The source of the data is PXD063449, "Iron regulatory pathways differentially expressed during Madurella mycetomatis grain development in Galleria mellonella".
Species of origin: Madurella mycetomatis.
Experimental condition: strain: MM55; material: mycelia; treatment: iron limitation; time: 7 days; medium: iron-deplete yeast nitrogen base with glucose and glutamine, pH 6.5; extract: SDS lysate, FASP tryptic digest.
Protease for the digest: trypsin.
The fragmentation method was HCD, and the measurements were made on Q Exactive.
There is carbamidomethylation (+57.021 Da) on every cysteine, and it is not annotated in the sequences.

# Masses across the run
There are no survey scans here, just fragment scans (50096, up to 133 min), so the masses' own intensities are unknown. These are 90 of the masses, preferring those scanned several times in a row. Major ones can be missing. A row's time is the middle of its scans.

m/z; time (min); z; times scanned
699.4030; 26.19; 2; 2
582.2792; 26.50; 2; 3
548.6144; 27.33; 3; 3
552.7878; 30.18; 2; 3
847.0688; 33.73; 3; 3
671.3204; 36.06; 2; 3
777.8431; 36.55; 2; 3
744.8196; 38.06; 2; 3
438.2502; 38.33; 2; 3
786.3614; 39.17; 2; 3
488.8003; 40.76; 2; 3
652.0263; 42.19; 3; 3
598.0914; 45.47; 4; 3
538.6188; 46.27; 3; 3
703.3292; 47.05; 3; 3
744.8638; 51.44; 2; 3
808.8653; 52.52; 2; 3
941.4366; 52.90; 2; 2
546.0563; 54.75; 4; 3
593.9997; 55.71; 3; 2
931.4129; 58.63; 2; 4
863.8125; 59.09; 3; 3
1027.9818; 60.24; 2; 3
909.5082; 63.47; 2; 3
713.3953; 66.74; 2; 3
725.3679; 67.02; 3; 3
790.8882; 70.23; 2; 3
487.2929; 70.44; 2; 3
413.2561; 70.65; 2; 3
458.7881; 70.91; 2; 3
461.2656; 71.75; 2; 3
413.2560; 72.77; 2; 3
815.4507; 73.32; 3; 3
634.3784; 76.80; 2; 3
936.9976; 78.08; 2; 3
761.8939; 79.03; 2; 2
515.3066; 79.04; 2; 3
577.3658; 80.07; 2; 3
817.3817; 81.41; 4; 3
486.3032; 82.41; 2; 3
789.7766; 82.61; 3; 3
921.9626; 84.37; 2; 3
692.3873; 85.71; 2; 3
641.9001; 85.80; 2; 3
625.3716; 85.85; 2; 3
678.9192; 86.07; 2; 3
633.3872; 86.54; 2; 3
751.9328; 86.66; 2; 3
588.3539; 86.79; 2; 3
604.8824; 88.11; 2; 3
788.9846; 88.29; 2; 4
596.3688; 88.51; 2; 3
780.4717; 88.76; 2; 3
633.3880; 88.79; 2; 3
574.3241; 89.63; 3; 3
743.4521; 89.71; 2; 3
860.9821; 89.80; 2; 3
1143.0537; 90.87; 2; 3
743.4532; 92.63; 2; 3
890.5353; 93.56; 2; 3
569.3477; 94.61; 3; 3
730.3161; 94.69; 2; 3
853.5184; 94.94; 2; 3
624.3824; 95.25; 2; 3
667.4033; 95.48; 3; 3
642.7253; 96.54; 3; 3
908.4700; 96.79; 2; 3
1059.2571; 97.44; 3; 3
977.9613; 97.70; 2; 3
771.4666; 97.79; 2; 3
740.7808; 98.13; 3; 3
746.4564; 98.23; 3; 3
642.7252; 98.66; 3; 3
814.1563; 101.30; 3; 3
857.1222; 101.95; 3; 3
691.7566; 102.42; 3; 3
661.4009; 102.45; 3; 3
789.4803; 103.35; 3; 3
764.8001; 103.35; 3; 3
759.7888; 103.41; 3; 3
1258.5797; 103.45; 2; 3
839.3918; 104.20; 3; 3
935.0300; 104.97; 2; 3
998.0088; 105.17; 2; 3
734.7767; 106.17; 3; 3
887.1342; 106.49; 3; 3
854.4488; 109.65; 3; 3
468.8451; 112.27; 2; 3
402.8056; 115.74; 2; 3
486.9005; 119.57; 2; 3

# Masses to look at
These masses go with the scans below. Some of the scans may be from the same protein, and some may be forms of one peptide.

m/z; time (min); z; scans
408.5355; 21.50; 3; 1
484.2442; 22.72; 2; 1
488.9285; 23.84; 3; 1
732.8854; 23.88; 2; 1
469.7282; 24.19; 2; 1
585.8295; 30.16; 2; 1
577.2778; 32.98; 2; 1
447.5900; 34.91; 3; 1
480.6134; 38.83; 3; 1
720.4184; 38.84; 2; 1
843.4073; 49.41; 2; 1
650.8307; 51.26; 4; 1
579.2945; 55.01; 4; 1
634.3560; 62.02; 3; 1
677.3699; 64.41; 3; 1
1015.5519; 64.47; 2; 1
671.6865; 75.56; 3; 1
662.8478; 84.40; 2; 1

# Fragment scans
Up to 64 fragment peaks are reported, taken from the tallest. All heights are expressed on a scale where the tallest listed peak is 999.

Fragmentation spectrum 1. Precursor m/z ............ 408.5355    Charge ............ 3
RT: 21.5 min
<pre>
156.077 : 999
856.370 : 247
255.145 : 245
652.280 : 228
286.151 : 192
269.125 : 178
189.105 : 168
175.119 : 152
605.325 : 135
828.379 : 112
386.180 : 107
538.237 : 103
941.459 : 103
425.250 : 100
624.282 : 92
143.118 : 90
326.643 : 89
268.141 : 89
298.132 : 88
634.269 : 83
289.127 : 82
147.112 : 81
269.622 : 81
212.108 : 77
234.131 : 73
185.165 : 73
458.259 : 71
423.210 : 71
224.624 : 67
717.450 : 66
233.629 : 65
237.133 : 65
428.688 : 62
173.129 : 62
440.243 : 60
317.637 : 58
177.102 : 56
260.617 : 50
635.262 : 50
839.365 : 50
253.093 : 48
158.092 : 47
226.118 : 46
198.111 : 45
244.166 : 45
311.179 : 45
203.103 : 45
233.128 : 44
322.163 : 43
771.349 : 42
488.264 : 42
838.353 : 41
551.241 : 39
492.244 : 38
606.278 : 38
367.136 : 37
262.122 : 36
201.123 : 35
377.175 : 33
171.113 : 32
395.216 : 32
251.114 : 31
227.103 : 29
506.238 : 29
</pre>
Leading candidate: ERHDGGFGIVH [very high, 99%]
Protein: 40S ribosomal protein S4 (MMYC01_200788, A0A175WHN2)
Marked peaks:
| m/z | ion |
|---|---|
| 156.08 | y1 |
| 856.37 | b8 |
| 255.15 | y2 |
| 652.28 | b6 |
| 286.15 | b2 |
| 269.13 | b2-NH3 |
| 828.38 | a8 |
| 538.24 | b4 |
| 425.25 | y4 |
| 624.28 | a6 |
| 143.12 | internal GI-CO |
| 326.64 | b6(2+) |
| 268.14 | b2-H2O |
| 298.13 | b5(2+) |
| 634.27 | b6-H2O |
| 289.13 | b5-H2O(2+) |
| 269.62 | b4(2+) |
| 212.11 | b3(2+) |
| 423.21 | b3 |
| 237.13 | y2-H2O |
| 428.69 | b8(2+) |
| 317.64 | b6-H2O(2+) |
| 260.62 | b4-H2O(2+) |
| 253.09 | internal HD |
| 203.10 | b3-H2O(2+) |
| 838.35 | b8-H2O |
| 367.14 | internal HDGG |
| 171.11 | internal GI |
| 395.22 | a3 |

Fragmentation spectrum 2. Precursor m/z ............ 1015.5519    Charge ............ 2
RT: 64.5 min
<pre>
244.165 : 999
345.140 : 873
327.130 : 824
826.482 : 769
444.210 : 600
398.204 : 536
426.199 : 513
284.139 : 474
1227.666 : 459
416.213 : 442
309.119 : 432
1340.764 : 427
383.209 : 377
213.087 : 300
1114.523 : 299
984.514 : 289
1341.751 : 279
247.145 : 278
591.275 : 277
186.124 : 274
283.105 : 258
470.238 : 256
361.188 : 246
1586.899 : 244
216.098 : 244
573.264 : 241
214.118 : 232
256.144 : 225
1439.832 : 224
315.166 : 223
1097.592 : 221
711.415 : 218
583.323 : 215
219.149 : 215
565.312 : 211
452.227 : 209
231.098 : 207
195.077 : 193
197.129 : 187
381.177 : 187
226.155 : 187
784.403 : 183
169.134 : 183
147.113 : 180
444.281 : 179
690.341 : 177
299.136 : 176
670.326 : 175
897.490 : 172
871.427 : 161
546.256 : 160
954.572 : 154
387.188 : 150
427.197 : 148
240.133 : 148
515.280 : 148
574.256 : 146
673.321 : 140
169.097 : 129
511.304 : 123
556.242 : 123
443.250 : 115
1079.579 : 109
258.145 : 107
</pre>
Leading candidate: ETNVFVIGSEKPWVSLPK [very high, 99%]
Protein: 40S ribosomal protein S4 (MMYC01_200788, A0A175WHN2)
Marked peaks:
| m/z | ion |
|---|---|
| 244.17 | y2 |
| 345.14 | b3 |
| 327.13 | b3-H2O |
| 826.48 | y7 |
| 444.21 | b4 |
| 426.20 | b4-H2O |
| 284.14 | internal PW |
| 1227.67 | y11 |
| 416.21 | a4 |
| 1340.76 | y12 |
| 383.21 | internal PWV |
| 213.09 | b2-H2O |
| 247.15 | internal VF |
| 591.28 | b5 |
| 186.12 | internal NV-CO |
| 470.24 | internal PWVS |
| 361.19 | internal NVF |
| 1586.90 | y14 |
| 216.10 | internal TN |
| 573.26 | b5-H2O |
| 214.12 | internal NV |
| 256.14 | internal PW-CO |
| 1439.83 | y13 |
| 315.17 | internal TNV |
| 711.42 | y6-H2O |
| 583.32 | internal PWVSL |
| 219.15 | internal VF-CO |
| 231.10 | b2 |
| 226.16 | y2-H2O |
| 147.11 | y1 |
| 444.28 | y4 |
| 690.34 | b6 |
| 954.57 | y8 |
| 387.19 | internal IGSE |
| 240.13 | internal EK-H2O |
| 574.26 | b5-NH3 |
| 673.32 | b6-NH3 |
| 511.30 | internal KPWV |
| 258.15 | internal EK |

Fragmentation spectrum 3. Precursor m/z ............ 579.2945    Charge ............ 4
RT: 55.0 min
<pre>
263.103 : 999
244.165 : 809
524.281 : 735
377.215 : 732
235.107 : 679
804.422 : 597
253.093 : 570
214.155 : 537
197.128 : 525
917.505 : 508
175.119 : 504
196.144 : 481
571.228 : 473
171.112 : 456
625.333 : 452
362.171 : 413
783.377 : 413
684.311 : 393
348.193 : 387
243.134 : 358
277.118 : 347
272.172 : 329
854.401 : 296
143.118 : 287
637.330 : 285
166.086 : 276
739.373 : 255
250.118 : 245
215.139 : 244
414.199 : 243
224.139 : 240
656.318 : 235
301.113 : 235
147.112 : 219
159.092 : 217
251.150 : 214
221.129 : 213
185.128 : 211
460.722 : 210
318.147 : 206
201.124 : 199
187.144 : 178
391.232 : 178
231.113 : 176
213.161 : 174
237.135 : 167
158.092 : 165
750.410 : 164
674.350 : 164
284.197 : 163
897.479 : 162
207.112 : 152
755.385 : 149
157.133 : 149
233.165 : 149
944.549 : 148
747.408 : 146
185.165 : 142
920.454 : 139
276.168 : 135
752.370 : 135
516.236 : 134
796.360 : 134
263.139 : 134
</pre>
Leading candidate: HDGGFGIVHLKDAIDNTFTTR [very high, 99%]
Protein: 40S ribosomal protein S4 (MMYC01_200788, A0A175WHN2)
Marked peaks:
| m/z | ion |
|---|---|
| 524.28 | y4 |
| 377.22 | y3 |
| 253.09 | b2 |
| 175.12 | y1 |
| 571.23 | b6 |
| 625.33 | y5 |
| 783.38 | b8 |
| 684.31 | b7 |
| 854.40 | y7 |
| 739.37 | y6 |
| 414.20 | internal AIDN |
| 656.32 | a7 |
| 460.72 | b9(2+) |
| 158.09 | y1-NH3 |
| 674.35 | b13(2+) |
| 755.39 | a8 |
| 276.17 | y2 |
Further peaks fit a co-eluting peptide: QILGENLFPK, charge 2, m/z 579.83; its peaks: y1 147.11, y2 244.17, y3 391.23, y6 747.41, y7 804.42, y8 917.51

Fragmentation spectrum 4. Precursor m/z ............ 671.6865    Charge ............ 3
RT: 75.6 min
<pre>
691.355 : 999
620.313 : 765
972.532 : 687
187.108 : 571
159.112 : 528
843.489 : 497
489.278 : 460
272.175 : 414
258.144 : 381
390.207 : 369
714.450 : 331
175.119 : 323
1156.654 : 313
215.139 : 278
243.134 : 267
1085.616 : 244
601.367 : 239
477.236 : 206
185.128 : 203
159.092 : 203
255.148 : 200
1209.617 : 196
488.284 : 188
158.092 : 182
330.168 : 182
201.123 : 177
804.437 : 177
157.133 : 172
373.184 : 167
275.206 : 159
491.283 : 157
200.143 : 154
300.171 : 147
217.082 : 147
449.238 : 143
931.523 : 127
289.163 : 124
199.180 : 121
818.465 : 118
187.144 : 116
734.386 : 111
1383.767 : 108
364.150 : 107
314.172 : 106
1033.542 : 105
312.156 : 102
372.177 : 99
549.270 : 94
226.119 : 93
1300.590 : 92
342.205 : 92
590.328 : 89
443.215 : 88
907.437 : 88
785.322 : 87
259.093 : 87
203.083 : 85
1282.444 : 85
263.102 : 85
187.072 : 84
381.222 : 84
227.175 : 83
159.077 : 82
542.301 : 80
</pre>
Leading candidate: ITDFIKFDTGAIAMVTGGR [very high, 99%]
Protein: 40S ribosomal protein S4 (MMYC01_200788, A0A175WHN2)
Marked peaks:
| m/z | ion |
|---|---|
| 691.36 | y7 |
| 620.31 | y6 |
| 489.28 | y5 |
| 390.21 | y4 |
| 175.12 | y1 |
| 215.14 | b2 |
| 477.24 | b4 |
| 1209.62 | b11 |
| 158.09 | y1-NH3 |
| 330.17 | b3 |
| 804.44 | y8 |
| 373.18 | y4-NH3 |
| 449.24 | a4 |
| 289.16 | y3 |
| 187.14 | a2 |
| 364.15 | internal TDF |
| 1033.54 | y11 |
| 312.16 | b3-H2O |
| 590.33 | b5 |
Further peaks fit a co-eluting peptide: SVALEEIIEIAR, charge 2, m/z 671.88; its peaks: b2 187.11, b3 258.14, y4 488.28, y5 601.37, y6 714.45, y7 843.49, y8 972.53, y9 1085.62, y10 1156.65

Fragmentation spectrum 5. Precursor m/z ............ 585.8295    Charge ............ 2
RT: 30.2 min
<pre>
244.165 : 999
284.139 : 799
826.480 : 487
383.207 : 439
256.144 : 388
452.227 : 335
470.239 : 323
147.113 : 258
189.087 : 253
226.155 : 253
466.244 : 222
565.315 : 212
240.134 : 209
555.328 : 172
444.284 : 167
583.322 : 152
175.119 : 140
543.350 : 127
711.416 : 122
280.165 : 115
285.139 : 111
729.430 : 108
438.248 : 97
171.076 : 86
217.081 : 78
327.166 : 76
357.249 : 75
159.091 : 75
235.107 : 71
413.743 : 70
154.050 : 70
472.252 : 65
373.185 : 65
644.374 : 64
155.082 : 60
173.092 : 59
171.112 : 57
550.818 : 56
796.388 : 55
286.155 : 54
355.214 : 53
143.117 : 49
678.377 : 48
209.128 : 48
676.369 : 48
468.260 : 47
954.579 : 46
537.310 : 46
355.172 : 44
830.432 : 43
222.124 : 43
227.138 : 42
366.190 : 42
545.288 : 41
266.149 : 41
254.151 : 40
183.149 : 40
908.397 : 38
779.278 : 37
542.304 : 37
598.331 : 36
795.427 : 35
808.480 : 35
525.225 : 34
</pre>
Against scan 2, the neutral mass is about 859.44 Da lighter. Recurring here: that scan's y1, y2, y4, y7 and y8.
Leading candidate: SEKPWVSLPK [very high, 99%]
Protein: 40S ribosomal protein S4 (MMYC01_200788, A0A175WHN2)
Marked peaks:
| m/z | ion |
|---|---|
| 244.17 | y2 |
| 826.48 | y7 |
| 383.21 | internal PWV |
| 470.24 | internal PWVS |
| 147.11 | y1 |
| 189.09 | a2 |
| 226.16 | y2-H2O |
| 444.28 | y4 |
| 583.32 | internal PWVSL |
| 543.35 | y5 |
| 711.42 | y6-H2O |
| 729.43 | y6 |
| 217.08 | b2 |
| 327.17 | b3-H2O |
| 357.25 | y3 |
| 159.09 | imm(W) |
| 413.74 | y7(2+) |
| 373.19 | internal WVS |
| 954.58 | y8 |
| 227.14 | y2-NH3 |

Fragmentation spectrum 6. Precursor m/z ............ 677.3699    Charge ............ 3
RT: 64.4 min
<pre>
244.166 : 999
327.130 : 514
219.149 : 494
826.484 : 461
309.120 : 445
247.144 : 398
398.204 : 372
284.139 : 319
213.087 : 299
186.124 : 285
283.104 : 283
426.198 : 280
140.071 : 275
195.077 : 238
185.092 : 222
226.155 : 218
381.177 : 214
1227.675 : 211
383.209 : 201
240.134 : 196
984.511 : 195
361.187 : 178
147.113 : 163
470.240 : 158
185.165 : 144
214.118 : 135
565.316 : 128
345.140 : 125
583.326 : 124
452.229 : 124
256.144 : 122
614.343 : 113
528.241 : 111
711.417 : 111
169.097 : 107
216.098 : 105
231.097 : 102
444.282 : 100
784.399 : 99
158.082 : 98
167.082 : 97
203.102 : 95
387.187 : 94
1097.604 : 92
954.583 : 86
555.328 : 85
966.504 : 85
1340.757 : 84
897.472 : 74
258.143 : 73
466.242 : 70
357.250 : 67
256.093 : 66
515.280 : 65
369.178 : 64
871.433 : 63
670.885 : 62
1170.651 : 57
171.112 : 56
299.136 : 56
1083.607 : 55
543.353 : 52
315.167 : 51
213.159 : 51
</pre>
Same neutral mass as scan 2, at another charge and at about the same time. Recurring here: scan 2's b3, y1, y2, y4, y7, y8, y11 and y12.
Leading candidate: ETNVFVIGSEKPWVSLPK [very high, 99%]
Protein: 40S ribosomal protein S4 (MMYC01_200788, A0A175WHN2)
Marked peaks:
| m/z | ion |
|---|---|
| 244.17 | y2 |
| 327.13 | b3-H2O |
| 826.48 | y7 |
| 213.09 | b2-H2O |
| 426.20 | b4-H2O |
| 226.16 | y2-H2O |
| 1227.68 | y11 |
| 383.21 | internal PWV |
| 240.13 | internal IGS-H2O |
| 361.19 | internal NVF |
| 147.11 | y1 |
| 470.24 | internal PWVS |
| 345.14 | b3 |
| 583.33 | internal PWVSL |
| 614.34 | y11(2+) |
| 711.42 | y6-H2O |
| 231.10 | b2 |
| 444.28 | y4 |
| 203.10 | a2 |
| 387.19 | internal IGSE |
| 954.58 | y8 |
| 1340.76 | y12 |
| 258.14 | internal IGS |
| 357.25 | y3 |
| 670.89 | y12(2+) |
| 1170.65 | y10 |
| 543.35 | y5 |
| 315.17 | internal TNV |

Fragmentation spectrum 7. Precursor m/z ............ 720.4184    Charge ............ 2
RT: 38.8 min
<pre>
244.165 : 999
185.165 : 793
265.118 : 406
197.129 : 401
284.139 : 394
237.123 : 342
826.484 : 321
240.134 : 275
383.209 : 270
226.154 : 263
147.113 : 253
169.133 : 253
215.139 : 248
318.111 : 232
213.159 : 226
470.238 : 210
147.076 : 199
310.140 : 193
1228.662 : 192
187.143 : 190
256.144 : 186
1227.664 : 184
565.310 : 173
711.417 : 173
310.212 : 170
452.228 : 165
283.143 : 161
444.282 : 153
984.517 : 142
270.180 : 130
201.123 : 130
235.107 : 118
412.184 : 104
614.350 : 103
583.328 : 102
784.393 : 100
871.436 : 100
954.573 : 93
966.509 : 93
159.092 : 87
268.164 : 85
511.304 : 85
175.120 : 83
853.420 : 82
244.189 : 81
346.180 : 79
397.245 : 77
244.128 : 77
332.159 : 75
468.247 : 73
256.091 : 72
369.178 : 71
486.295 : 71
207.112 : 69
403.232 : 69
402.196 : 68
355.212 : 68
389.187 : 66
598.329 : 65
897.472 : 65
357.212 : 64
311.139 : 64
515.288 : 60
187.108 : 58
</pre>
Against scan 5, the neutral mass is about 269.18 Da heavier. The peaks in common include that scan's y1, y2, y4, y7 and y8.
Leading candidate: VIGSEKPWVSLPK [very high, 99%]
Protein: 40S ribosomal protein S4 (MMYC01_200788, A0A175WHN2)
Marked peaks:
| m/z | ion |
|---|---|
| 244.17 | y2 |
| 185.17 | a2 |
| 826.48 | y7 |
| 383.21 | internal PWV |
| 226.15 | y2-H2O |
| 147.11 | y1 |
| 213.16 | b2 |
| 470.24 | internal PWVS |
| 1228.66 | y11 M+1 |
| 1227.66 | y11 |
| 444.28 | y4 |
| 270.18 | b3 |
| 614.35 | b6 |
| 954.57 | y8 |
| 159.09 | imm(W) |
| 511.30 | internal KPWV |
| 397.25 | internal VSLP |
| 468.25 | b5-H2O |
| 402.20 | internal GSEK |
| 897.47 | b8 |
| 357.21 | b4 |

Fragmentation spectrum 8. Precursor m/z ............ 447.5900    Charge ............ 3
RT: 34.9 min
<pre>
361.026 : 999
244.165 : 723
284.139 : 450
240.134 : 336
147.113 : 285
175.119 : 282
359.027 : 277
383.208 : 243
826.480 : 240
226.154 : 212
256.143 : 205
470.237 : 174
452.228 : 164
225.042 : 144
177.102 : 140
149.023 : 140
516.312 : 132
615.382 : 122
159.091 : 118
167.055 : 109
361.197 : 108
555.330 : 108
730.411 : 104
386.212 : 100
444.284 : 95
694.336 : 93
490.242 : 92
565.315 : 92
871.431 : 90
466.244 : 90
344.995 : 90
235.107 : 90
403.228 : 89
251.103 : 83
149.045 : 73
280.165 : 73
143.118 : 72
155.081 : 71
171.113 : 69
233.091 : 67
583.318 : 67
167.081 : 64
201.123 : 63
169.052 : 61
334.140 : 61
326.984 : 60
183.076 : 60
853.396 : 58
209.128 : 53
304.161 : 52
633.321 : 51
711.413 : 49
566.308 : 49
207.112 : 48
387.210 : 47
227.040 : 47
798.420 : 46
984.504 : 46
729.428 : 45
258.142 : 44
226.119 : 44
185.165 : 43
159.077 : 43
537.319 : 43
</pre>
Against scan 7, this peptide measures about 99.07 Da lighter. Recurring here: scan 7's y1, y2, y4 and y7. Shifted by that mass: that scan's b4 to 258.14 (b3 here).
Leading candidate: IGSEKPWVSLPK [very high, 99%]
Protein: 40S ribosomal protein S4 (MMYC01_200788, A0A175WHN2)
Marked peaks:
| m/z | ion |
|---|---|
| 244.17 | y2 |
| 240.13 | b3-H2O |
| 147.11 | y1 |
| 383.21 | internal PWV |
| 826.48 | y7 |
| 226.15 | y2-H2O |
| 470.24 | internal PWVS |
| 159.09 | imm(W) |
| 444.28 | y4 |
| 143.12 | a2 |
| 171.11 | b2 |
| 583.32 | internal PWVSL |
| 711.41 | y6-H2O |
| 798.42 | b7 |
| 984.50 | b9 |
| 729.43 | y6 |
| 258.14 | b3 |

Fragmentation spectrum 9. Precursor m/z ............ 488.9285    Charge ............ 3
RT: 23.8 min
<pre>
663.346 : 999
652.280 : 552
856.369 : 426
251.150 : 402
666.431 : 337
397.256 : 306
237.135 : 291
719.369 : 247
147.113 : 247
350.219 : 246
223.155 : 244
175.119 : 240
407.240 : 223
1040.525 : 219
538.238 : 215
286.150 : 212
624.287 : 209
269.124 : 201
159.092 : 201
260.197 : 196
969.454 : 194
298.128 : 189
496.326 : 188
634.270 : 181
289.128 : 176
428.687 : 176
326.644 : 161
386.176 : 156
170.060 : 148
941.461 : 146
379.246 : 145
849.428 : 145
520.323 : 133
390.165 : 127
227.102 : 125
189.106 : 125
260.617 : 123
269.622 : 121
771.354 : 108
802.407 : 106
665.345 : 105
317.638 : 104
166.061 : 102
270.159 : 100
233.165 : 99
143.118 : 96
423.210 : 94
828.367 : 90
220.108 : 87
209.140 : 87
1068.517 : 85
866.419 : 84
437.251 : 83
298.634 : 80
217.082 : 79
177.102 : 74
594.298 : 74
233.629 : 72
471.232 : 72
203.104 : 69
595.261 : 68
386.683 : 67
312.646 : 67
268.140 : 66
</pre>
Against scan 1, this peptide measures about 241.18 Da heavier. The peaks in common include that scan's b3, b4, b4(2+), b5(2+), b6, b6(2+), b8 and b8(2+). Shifted by that mass: that scan's y1 to 397.26 (y3 here), y2 to 496.33 (y4 here), y4 to 666.43 (y6 here).
Leading candidate: ERHDGGFGIVHLK [very high, 99%]
Protein: 40S ribosomal protein S4 (MMYC01_200788, A0A175WHN2)
Marked peaks:
| m/z | ion |
|---|---|
| 652.28 | b6 |
| 856.37 | b8 |
| 251.15 | internal HL |
| 666.43 | y6 |
| 397.26 | y3 |
| 237.14 | internal VH |
| 147.11 | y1 |
| 350.22 | internal IVH |
| 223.16 | internal HL-CO |
| 407.24 | internal GIVH |
| 1040.53 | a10 |
| 538.24 | b4 |
| 286.15 | b2 |
| 624.29 | a6 |
| 269.12 | b2-NH3 |
| 260.20 | y2 |
| 969.45 | b9 |
| 298.13 | b5(2+) |
| 496.33 | y4 |
| 634.27 | b6-H2O |
| 289.13 | b5-H2O(2+) |
| 428.69 | b8(2+) |
| 326.64 | b6(2+) |
| 941.46 | a9 |
| 379.25 | y3-H2O |
| 260.62 | b4-H2O(2+) |
| 269.62 | b4(2+) |
| 317.64 | b6-H2O(2+) |
| 423.21 | b3 |
| 209.14 | internal VH-CO |
| 1068.52 | b10 |
| 203.10 | b3-H2O(2+) |
| 595.26 | b5 |
| 268.14 | b2-H2O |

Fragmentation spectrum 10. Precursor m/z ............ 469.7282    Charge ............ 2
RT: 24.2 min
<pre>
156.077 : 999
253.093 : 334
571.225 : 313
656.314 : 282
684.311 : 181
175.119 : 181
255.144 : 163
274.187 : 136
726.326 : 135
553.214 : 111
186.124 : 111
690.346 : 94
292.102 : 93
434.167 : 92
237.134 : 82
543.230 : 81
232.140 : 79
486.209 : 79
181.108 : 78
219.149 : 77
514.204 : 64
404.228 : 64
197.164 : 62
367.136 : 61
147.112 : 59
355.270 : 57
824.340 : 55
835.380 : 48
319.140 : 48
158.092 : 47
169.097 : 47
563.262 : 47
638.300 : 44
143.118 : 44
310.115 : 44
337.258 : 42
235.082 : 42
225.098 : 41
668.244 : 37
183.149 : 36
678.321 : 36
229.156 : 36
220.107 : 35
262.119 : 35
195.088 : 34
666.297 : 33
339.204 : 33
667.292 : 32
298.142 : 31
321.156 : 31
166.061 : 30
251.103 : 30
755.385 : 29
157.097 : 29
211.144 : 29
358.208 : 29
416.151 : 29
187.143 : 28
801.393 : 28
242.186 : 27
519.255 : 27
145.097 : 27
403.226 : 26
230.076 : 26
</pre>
Compared with scan 1, the neutral mass is about 285.14 Da lighter. Recurring here: scan 1's y1 and y2. Moved by the same mass: scan 1's b4 to 253.09 (b2 here), b6 to 367.14 (b4 here), b8 to 571.23 (b6 here).
Leading candidate: HDGGFGIVH [very high, 99%]
Protein: 40S ribosomal protein S4 (MMYC01_200788, A0A175WHN2)
Marked peaks:
| m/z | ion |
|---|---|
| 156.08 | y1 |
| 253.09 | b2 |
| 571.23 | b6 |
| 656.31 | a7 |
| 684.31 | b7 |
| 255.14 | y2 |
| 553.21 | b6-H2O |
| 292.10 | b3-H2O |
| 237.13 | y2-H2O |
| 543.23 | a6 |
| 486.21 | a5 |
| 514.20 | b5 |
| 367.14 | b4 |
| 319.14 | internal GGFG |
| 310.12 | b3 |
| 235.08 | b2-H2O |
| 225.10 | a2 |
| 262.12 | internal GGF |
| 666.30 | b7-H2O |
| 801.39 | y8 |
| 230.08 | internal DGG |

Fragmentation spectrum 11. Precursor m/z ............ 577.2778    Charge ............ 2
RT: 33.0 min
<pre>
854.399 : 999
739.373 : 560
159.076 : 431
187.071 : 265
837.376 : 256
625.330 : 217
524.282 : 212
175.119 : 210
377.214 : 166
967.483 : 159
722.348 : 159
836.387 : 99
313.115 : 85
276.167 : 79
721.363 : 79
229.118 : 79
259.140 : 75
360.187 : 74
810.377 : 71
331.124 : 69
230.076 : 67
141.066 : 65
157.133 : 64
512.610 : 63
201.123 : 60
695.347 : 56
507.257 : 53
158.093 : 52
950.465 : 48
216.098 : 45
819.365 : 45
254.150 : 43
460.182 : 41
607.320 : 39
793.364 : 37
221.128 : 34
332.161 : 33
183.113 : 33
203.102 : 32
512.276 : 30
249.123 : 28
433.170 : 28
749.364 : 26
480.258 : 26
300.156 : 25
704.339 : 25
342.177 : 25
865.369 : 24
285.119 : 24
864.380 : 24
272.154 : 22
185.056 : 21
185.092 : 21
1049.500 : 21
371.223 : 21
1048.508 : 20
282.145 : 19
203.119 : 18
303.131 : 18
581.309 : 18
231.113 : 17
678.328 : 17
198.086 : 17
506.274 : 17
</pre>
Relative to scan 3, this peptide measures about 1160.61 Da lighter. Shared peaks include that scan's y1, y2, y3, y4, y5, y6 and y7.
Leading candidate: DAIDNTFTTR [very high, 99%]
Protein: 40S ribosomal protein S4 (MMYC01_200788, A0A175WHN2)
Marked peaks:
| m/z | ion |
|---|---|
| 854.40 | y7 |
| 739.37 | y6 |
| 159.08 | a2 |
| 187.07 | b2 |
| 837.38 | y7-NH3 |
| 625.33 | y5 |
| 524.28 | y4 |
| 175.12 | y1 |
| 377.21 | y3 |
| 967.48 | y8 |
| 722.35 | y6-NH3 |
| 836.39 | y7-H2O |
| 313.12 | internal DNT-H2O |
| 276.17 | y2 |
| 721.36 | y6-H2O |
| 229.12 | internal ID |
| 259.14 | y2-NH3 |
| 360.19 | y3-NH3 |
| 331.12 | internal DNT |
| 230.08 | internal DN |
| 201.12 | internal ID-CO |
| 507.26 | y4-NH3 |
| 158.09 | y1-NH3 |
| 950.47 | y8-NH3 |
| 216.10 | internal NT |
| 607.32 | y5-H2O |
| 221.13 | internal TF-CO |
| 203.10 | internal TT |
| 249.12 | internal TF |
| 300.16 | b3 |
| 185.09 | internal TT-H2O |
| 282.15 | b3-H2O |
| 231.11 | internal TF-H2O |
| 198.09 | internal NT-H2O |
| 506.27 | y4-H2O |

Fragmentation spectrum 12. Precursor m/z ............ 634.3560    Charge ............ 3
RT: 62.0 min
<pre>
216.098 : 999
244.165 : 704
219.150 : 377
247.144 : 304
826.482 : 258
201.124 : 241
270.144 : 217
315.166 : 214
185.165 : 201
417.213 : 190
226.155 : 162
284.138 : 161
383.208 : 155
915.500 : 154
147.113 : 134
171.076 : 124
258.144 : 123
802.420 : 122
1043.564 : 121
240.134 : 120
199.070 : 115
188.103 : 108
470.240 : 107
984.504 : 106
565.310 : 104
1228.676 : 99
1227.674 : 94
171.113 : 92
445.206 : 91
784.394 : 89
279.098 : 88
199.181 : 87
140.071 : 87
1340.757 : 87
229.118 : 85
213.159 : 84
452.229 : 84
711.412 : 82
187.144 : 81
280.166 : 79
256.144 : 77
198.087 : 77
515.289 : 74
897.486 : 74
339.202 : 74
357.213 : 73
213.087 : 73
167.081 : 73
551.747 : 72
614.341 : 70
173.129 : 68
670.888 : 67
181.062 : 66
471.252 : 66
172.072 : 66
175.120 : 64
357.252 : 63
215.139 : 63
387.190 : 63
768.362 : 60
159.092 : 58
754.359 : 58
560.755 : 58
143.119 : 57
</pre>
Compared with scan 6, the neutral mass is about 129.04 Da lighter. The peaks in common include scan 6's y1, y2, y3, y7, y11, y11(2+), y12 and y12(2+). Shifted by that mass: that scan's b3 to 216.10 (b2 here).
Leading candidate: TNVFVIGSEKPWVSLPK [very high, 99%]
Protein: 40S ribosomal protein S4 (MMYC01_200788, A0A175WHN2)
Marked peaks:
| m/z | ion |
|---|---|
| 216.10 | b2 |
| 244.17 | y2 |
| 826.48 | y7 |
| 315.17 | b3 |
| 226.16 | y2-H2O |
| 383.21 | internal PWV |
| 147.11 | y1 |
| 258.14 | internal IGS |
| 240.13 | internal IGS-H2O |
| 199.07 | b2-NH3 |
| 188.10 | a2 |
| 470.24 | internal PWVS |
| 1228.68 | y11 M+1 |
| 1227.67 | y11 |
| 445.21 | b4-NH3 |
| 1340.76 | y12 |
| 711.41 | y6-H2O |
| 198.09 | b2-H2O |
| 357.21 | internal VIGS |
| 614.34 | y11(2+) |
| 670.89 | y12(2+) |
| 357.25 | y3 |
| 387.19 | internal IGSE |
| 159.09 | imm(W) |

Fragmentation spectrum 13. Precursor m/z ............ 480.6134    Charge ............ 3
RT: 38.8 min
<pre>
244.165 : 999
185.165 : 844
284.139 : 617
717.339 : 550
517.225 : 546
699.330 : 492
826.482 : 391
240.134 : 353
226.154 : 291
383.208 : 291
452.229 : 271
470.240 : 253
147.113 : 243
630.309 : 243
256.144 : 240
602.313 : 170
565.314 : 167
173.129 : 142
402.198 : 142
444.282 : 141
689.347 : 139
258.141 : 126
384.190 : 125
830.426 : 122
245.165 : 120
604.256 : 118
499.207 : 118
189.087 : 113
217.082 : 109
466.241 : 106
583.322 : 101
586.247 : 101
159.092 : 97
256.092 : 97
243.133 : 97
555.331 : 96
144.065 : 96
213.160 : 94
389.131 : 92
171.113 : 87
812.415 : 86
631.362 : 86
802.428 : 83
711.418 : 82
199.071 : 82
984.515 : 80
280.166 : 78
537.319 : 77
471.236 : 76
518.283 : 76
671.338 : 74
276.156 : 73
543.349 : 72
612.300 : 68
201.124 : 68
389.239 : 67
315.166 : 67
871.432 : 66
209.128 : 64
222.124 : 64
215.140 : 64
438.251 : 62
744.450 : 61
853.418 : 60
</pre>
Same neutral mass as scan 7, at another charge and at about the same time. The peaks in common include that scan's b2, y1, y2, y4 and y7.
Leading candidate: VIGSEKPWVSLPK [very high, 99%]
Protein: 40S ribosomal protein S4 (MMYC01_200788, A0A175WHN2)
Marked peaks:
| m/z | ion |
|---|---|
| 244.17 | y2 |
| 185.17 | a2 |
| 826.48 | y7 |
| 226.15 | y2-H2O |
| 383.21 | internal PWV |
| 470.24 | internal PWVS |
| 147.11 | y1 |
| 402.20 | internal GSEK |
| 444.28 | y4 |
| 583.32 | internal PWVSL |
| 159.09 | imm(W) |
| 213.16 | b2 |
| 711.42 | y6-H2O |
| 543.35 | y5 |

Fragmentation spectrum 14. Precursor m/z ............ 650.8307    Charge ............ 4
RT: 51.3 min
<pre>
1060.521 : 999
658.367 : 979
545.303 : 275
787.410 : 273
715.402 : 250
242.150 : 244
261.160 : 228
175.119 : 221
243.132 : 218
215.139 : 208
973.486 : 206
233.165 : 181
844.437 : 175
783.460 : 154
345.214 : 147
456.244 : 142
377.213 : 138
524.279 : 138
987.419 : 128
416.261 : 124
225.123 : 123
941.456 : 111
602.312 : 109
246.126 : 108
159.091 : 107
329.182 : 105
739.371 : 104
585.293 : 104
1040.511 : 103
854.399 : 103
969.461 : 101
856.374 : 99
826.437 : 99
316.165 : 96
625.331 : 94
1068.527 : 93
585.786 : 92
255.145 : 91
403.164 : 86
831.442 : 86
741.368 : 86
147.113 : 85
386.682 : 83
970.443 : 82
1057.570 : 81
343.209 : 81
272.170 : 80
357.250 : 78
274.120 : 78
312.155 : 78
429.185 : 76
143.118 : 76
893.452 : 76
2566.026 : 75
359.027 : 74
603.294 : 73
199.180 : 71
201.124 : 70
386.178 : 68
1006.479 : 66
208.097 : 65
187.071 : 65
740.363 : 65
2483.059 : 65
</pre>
Leading candidate: ERHDGGFGIVHLKDAIDNTFTTR picked at isotope +1 [high, 90%]
Protein: 40S ribosomal protein S4 (MMYC01_200788, A0A175WHN2)
Marked peaks:
| m/z | ion |
|---|---|
| 175.12 | y1 |
| 377.21 | y3 |
| 524.28 | y4 |
| 941.46 | a9 |
| 739.37 | y6 |
| 854.40 | y7 |
| 969.46 | b9 |
| 856.37 | b8 |
| 625.33 | y5 |
| 1068.53 | b10 |
| 603.29 | b11(2+) |

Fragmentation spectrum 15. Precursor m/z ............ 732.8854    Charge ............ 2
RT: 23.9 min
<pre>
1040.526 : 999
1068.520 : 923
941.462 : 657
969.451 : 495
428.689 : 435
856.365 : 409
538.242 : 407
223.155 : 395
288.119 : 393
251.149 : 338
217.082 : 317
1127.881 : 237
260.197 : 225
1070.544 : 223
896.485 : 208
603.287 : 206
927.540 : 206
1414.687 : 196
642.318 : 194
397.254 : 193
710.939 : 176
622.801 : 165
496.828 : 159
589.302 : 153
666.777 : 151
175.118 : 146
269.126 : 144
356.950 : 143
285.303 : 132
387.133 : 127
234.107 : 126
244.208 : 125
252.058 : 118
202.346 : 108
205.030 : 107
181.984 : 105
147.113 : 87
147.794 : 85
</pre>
The same neutral mass as scan 9, at another charge and at about the same time. Recurring here: scan 9's b4, b8, b8(2+), b9, b10, y1, y2 and y3.
Leading candidate: ERHDGGFGIVHLK [very high, 98%]
Protein: 40S ribosomal protein S4 (MMYC01_200788, A0A175WHN2)
Marked peaks:
| m/z | ion |
|---|---|
| 1040.53 | a10 |
| 1068.52 | b10 |
| 941.46 | a9 |
| 969.45 | b9 |
| 428.69 | b8(2+) |
| 856.37 | b8 |
| 538.24 | b4 |
| 260.20 | y2 |
| 603.29 | b11(2+) |
| 927.54 | y9 |
| 397.25 | y3 |
| 269.13 | b2-NH3 |
| 147.11 | y1 |

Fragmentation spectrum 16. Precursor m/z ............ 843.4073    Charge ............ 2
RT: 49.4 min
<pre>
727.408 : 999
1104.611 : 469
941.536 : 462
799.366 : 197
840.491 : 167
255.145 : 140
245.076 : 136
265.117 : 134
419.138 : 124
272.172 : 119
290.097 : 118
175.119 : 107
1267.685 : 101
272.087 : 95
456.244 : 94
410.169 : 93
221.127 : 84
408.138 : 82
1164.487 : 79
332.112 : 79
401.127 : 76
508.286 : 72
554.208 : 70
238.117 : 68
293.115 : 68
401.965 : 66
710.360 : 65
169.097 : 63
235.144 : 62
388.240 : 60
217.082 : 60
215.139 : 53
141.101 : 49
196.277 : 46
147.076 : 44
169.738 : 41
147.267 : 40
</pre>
Leading candidate: SSDEYYTLPASSIPR [very high, 99%]
Protein: DUF8035 domain-containing protein (MMYC01_210679, A0A175VMY5)
Marked peaks:
| m/z | ion |
|---|---|
| 727.41 | y7 |
| 1104.61 | y10 |
| 941.54 | y9 |
| 840.49 | y8 |
| 255.15 | y2-NH3 |
| 245.08 | internal DE |
| 265.12 | internal YT |
| 419.14 | b4 |
| 272.17 | y2 |
| 290.10 | b3 |
| 175.12 | y1 |
| 272.09 | b3-H2O |
| 456.24 | internal PASSI |
| 408.14 | internal DEY |
| 401.13 | b4-H2O |
| 293.12 | internal EY |
| 169.10 | internal PA |
| 217.08 | internal DE-CO |
| 215.14 | internal TL |
| 141.10 | internal PA-CO |
| 147.08 | a2 |

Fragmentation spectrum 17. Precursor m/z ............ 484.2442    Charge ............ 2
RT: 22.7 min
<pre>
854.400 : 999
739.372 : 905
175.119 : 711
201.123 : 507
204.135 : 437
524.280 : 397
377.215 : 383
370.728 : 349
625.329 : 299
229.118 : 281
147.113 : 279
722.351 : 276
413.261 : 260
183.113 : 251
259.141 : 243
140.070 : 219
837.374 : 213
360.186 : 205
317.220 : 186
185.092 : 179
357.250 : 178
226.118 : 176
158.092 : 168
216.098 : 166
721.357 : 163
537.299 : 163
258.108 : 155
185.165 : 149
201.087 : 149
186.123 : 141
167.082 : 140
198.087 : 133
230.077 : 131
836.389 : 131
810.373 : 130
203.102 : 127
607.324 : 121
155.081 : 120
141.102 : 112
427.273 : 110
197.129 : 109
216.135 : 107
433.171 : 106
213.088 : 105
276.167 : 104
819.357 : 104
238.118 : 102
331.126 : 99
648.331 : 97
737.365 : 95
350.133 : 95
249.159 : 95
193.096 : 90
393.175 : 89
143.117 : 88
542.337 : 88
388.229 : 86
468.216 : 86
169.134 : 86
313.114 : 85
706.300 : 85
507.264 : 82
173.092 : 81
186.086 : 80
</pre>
Against scan 11, this peptide measures about 186.07 Da lighter. Shared peaks include scan 11's y1, y2, y3, y4, y5, y6 and y7.
Leading candidate: IDNTFTTR [very high, 99%]
Protein: 40S ribosomal protein S4 (MMYC01_200788, A0A175WHN2)
Marked peaks:
| m/z | ion |
|---|---|
| 854.40 | y7 |
| 739.37 | y6 |
| 175.12 | y1 |
| 201.12 | a2 |
| 524.28 | y4 |
| 377.22 | y3 |
| 625.33 | y5 |
| 229.12 | b2 |
| 722.35 | y6-NH3 |
| 259.14 | y2-NH3 |
| 837.37 | y7-NH3 |
| 360.19 | y3-NH3 |
| 185.09 | internal TT-H2O |
| 158.09 | y1-NH3 |
| 216.10 | internal NT |
| 721.36 | y6-H2O |
| 198.09 | internal NT-H2O |
| 230.08 | internal DN |
| 836.39 | y7-H2O |
| 203.10 | internal TT |
| 607.32 | y5-H2O |
| 276.17 | y2 |
| 331.13 | internal DNT |
| 313.11 | internal DNT-H2O |

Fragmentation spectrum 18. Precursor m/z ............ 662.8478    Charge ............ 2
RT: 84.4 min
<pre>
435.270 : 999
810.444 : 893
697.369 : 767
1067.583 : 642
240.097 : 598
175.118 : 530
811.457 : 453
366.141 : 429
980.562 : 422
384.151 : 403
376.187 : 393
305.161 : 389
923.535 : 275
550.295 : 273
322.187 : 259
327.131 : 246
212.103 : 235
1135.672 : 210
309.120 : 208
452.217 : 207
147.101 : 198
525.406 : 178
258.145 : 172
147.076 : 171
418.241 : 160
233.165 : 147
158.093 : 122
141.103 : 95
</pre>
Leading candidate: EQSGLLFDIFR [very high, 99%]
Protein: E3 ubiquitin-protein ligase PEP5 (MMYC01_208338, A0A175VUG6)
Marked peaks:
| m/z | ion |
|---|---|
| 435.27 | y3 |
| 810.44 | y6 |
| 697.37 | y5 |
| 1067.58 | y9 |
| 240.10 | b2-H2O |
| 175.12 | y1 |
| 980.56 | y8 |
| 384.15 | b4-H2O |
| 376.19 | internal LFD |
| 305.16 | y2-NH3 |
| 923.54 | y7 |
| 550.30 | y4 |
| 322.19 | y2 |
| 327.13 | b3-H2O |
| 258.15 | internal SGL |
| 418.24 | y3-NH3 |
| 158.09 | y1-NH3 |

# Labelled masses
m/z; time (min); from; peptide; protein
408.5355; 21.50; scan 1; ERHDGGFGIVH; 40S ribosomal protein S4 (A0A175WHN2)
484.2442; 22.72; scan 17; IDNTFTTR; 40S ribosomal protein S4 (A0A175WHN2)
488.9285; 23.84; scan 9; ERHDGGFGIVHLK; 40S ribosomal protein S4 (A0A175WHN2)
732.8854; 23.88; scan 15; ERHDGGFGIVHLK; 40S ribosomal protein S4 (A0A175WHN2)
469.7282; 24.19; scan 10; HDGGFGIVH; 40S ribosomal protein S4 (A0A175WHN2)
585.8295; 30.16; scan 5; SEKPWVSLPK; 40S ribosomal protein S4 (A0A175WHN2)
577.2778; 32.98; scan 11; DAIDNTFTTR; 40S ribosomal protein S4 (A0A175WHN2)
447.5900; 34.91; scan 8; IGSEKPWVSLPK; 40S ribosomal protein S4 (A0A175WHN2)
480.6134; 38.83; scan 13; VIGSEKPWVSLPK; 40S ribosomal protein S4 (A0A175WHN2)
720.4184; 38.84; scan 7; VIGSEKPWVSLPK; 40S ribosomal protein S4 (A0A175WHN2)
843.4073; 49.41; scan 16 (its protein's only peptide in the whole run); SSDEYYTLPASSIPR; DUF8035 domain-containing protein (A0A175VMY5) (rests on one peptide)
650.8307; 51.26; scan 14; ERHDGGFGIVHLKDAIDNTFTTR picked at isotope +1; 40S ribosomal protein S4 (A0A175WHN2)
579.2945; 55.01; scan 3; HDGGFGIVHLKDAIDNTFTTR; 40S ribosomal protein S4 (A0A175WHN2)
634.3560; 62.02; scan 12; TNVFVIGSEKPWVSLPK; 40S ribosomal protein S4 (A0A175WHN2)
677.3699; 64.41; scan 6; ETNVFVIGSEKPWVSLPK; 40S ribosomal protein S4 (A0A175WHN2)
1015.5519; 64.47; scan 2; ETNVFVIGSEKPWVSLPK; 40S ribosomal protein S4 (A0A175WHN2)
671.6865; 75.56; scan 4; ITDFIKFDTGAIAMVTGGR; 40S ribosomal protein S4 (A0A175WHN2)
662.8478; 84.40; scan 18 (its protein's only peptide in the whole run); EQSGLLFDIFR; E3 ubiquitin-protein ligase PEP5 (A0A175VUG6) (rests on one peptide)

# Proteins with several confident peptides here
- Scans 1, 2, 3, 4, 5, 6, 7, 8, 9, 10, 11, 12, 13, 14, 15 and 17: 13 peptides of 40S ribosomal protein S4 (MMYC01_200788, A0A175WHN2). These scans cover residues 169-187 and 199-239 of its 262 residues.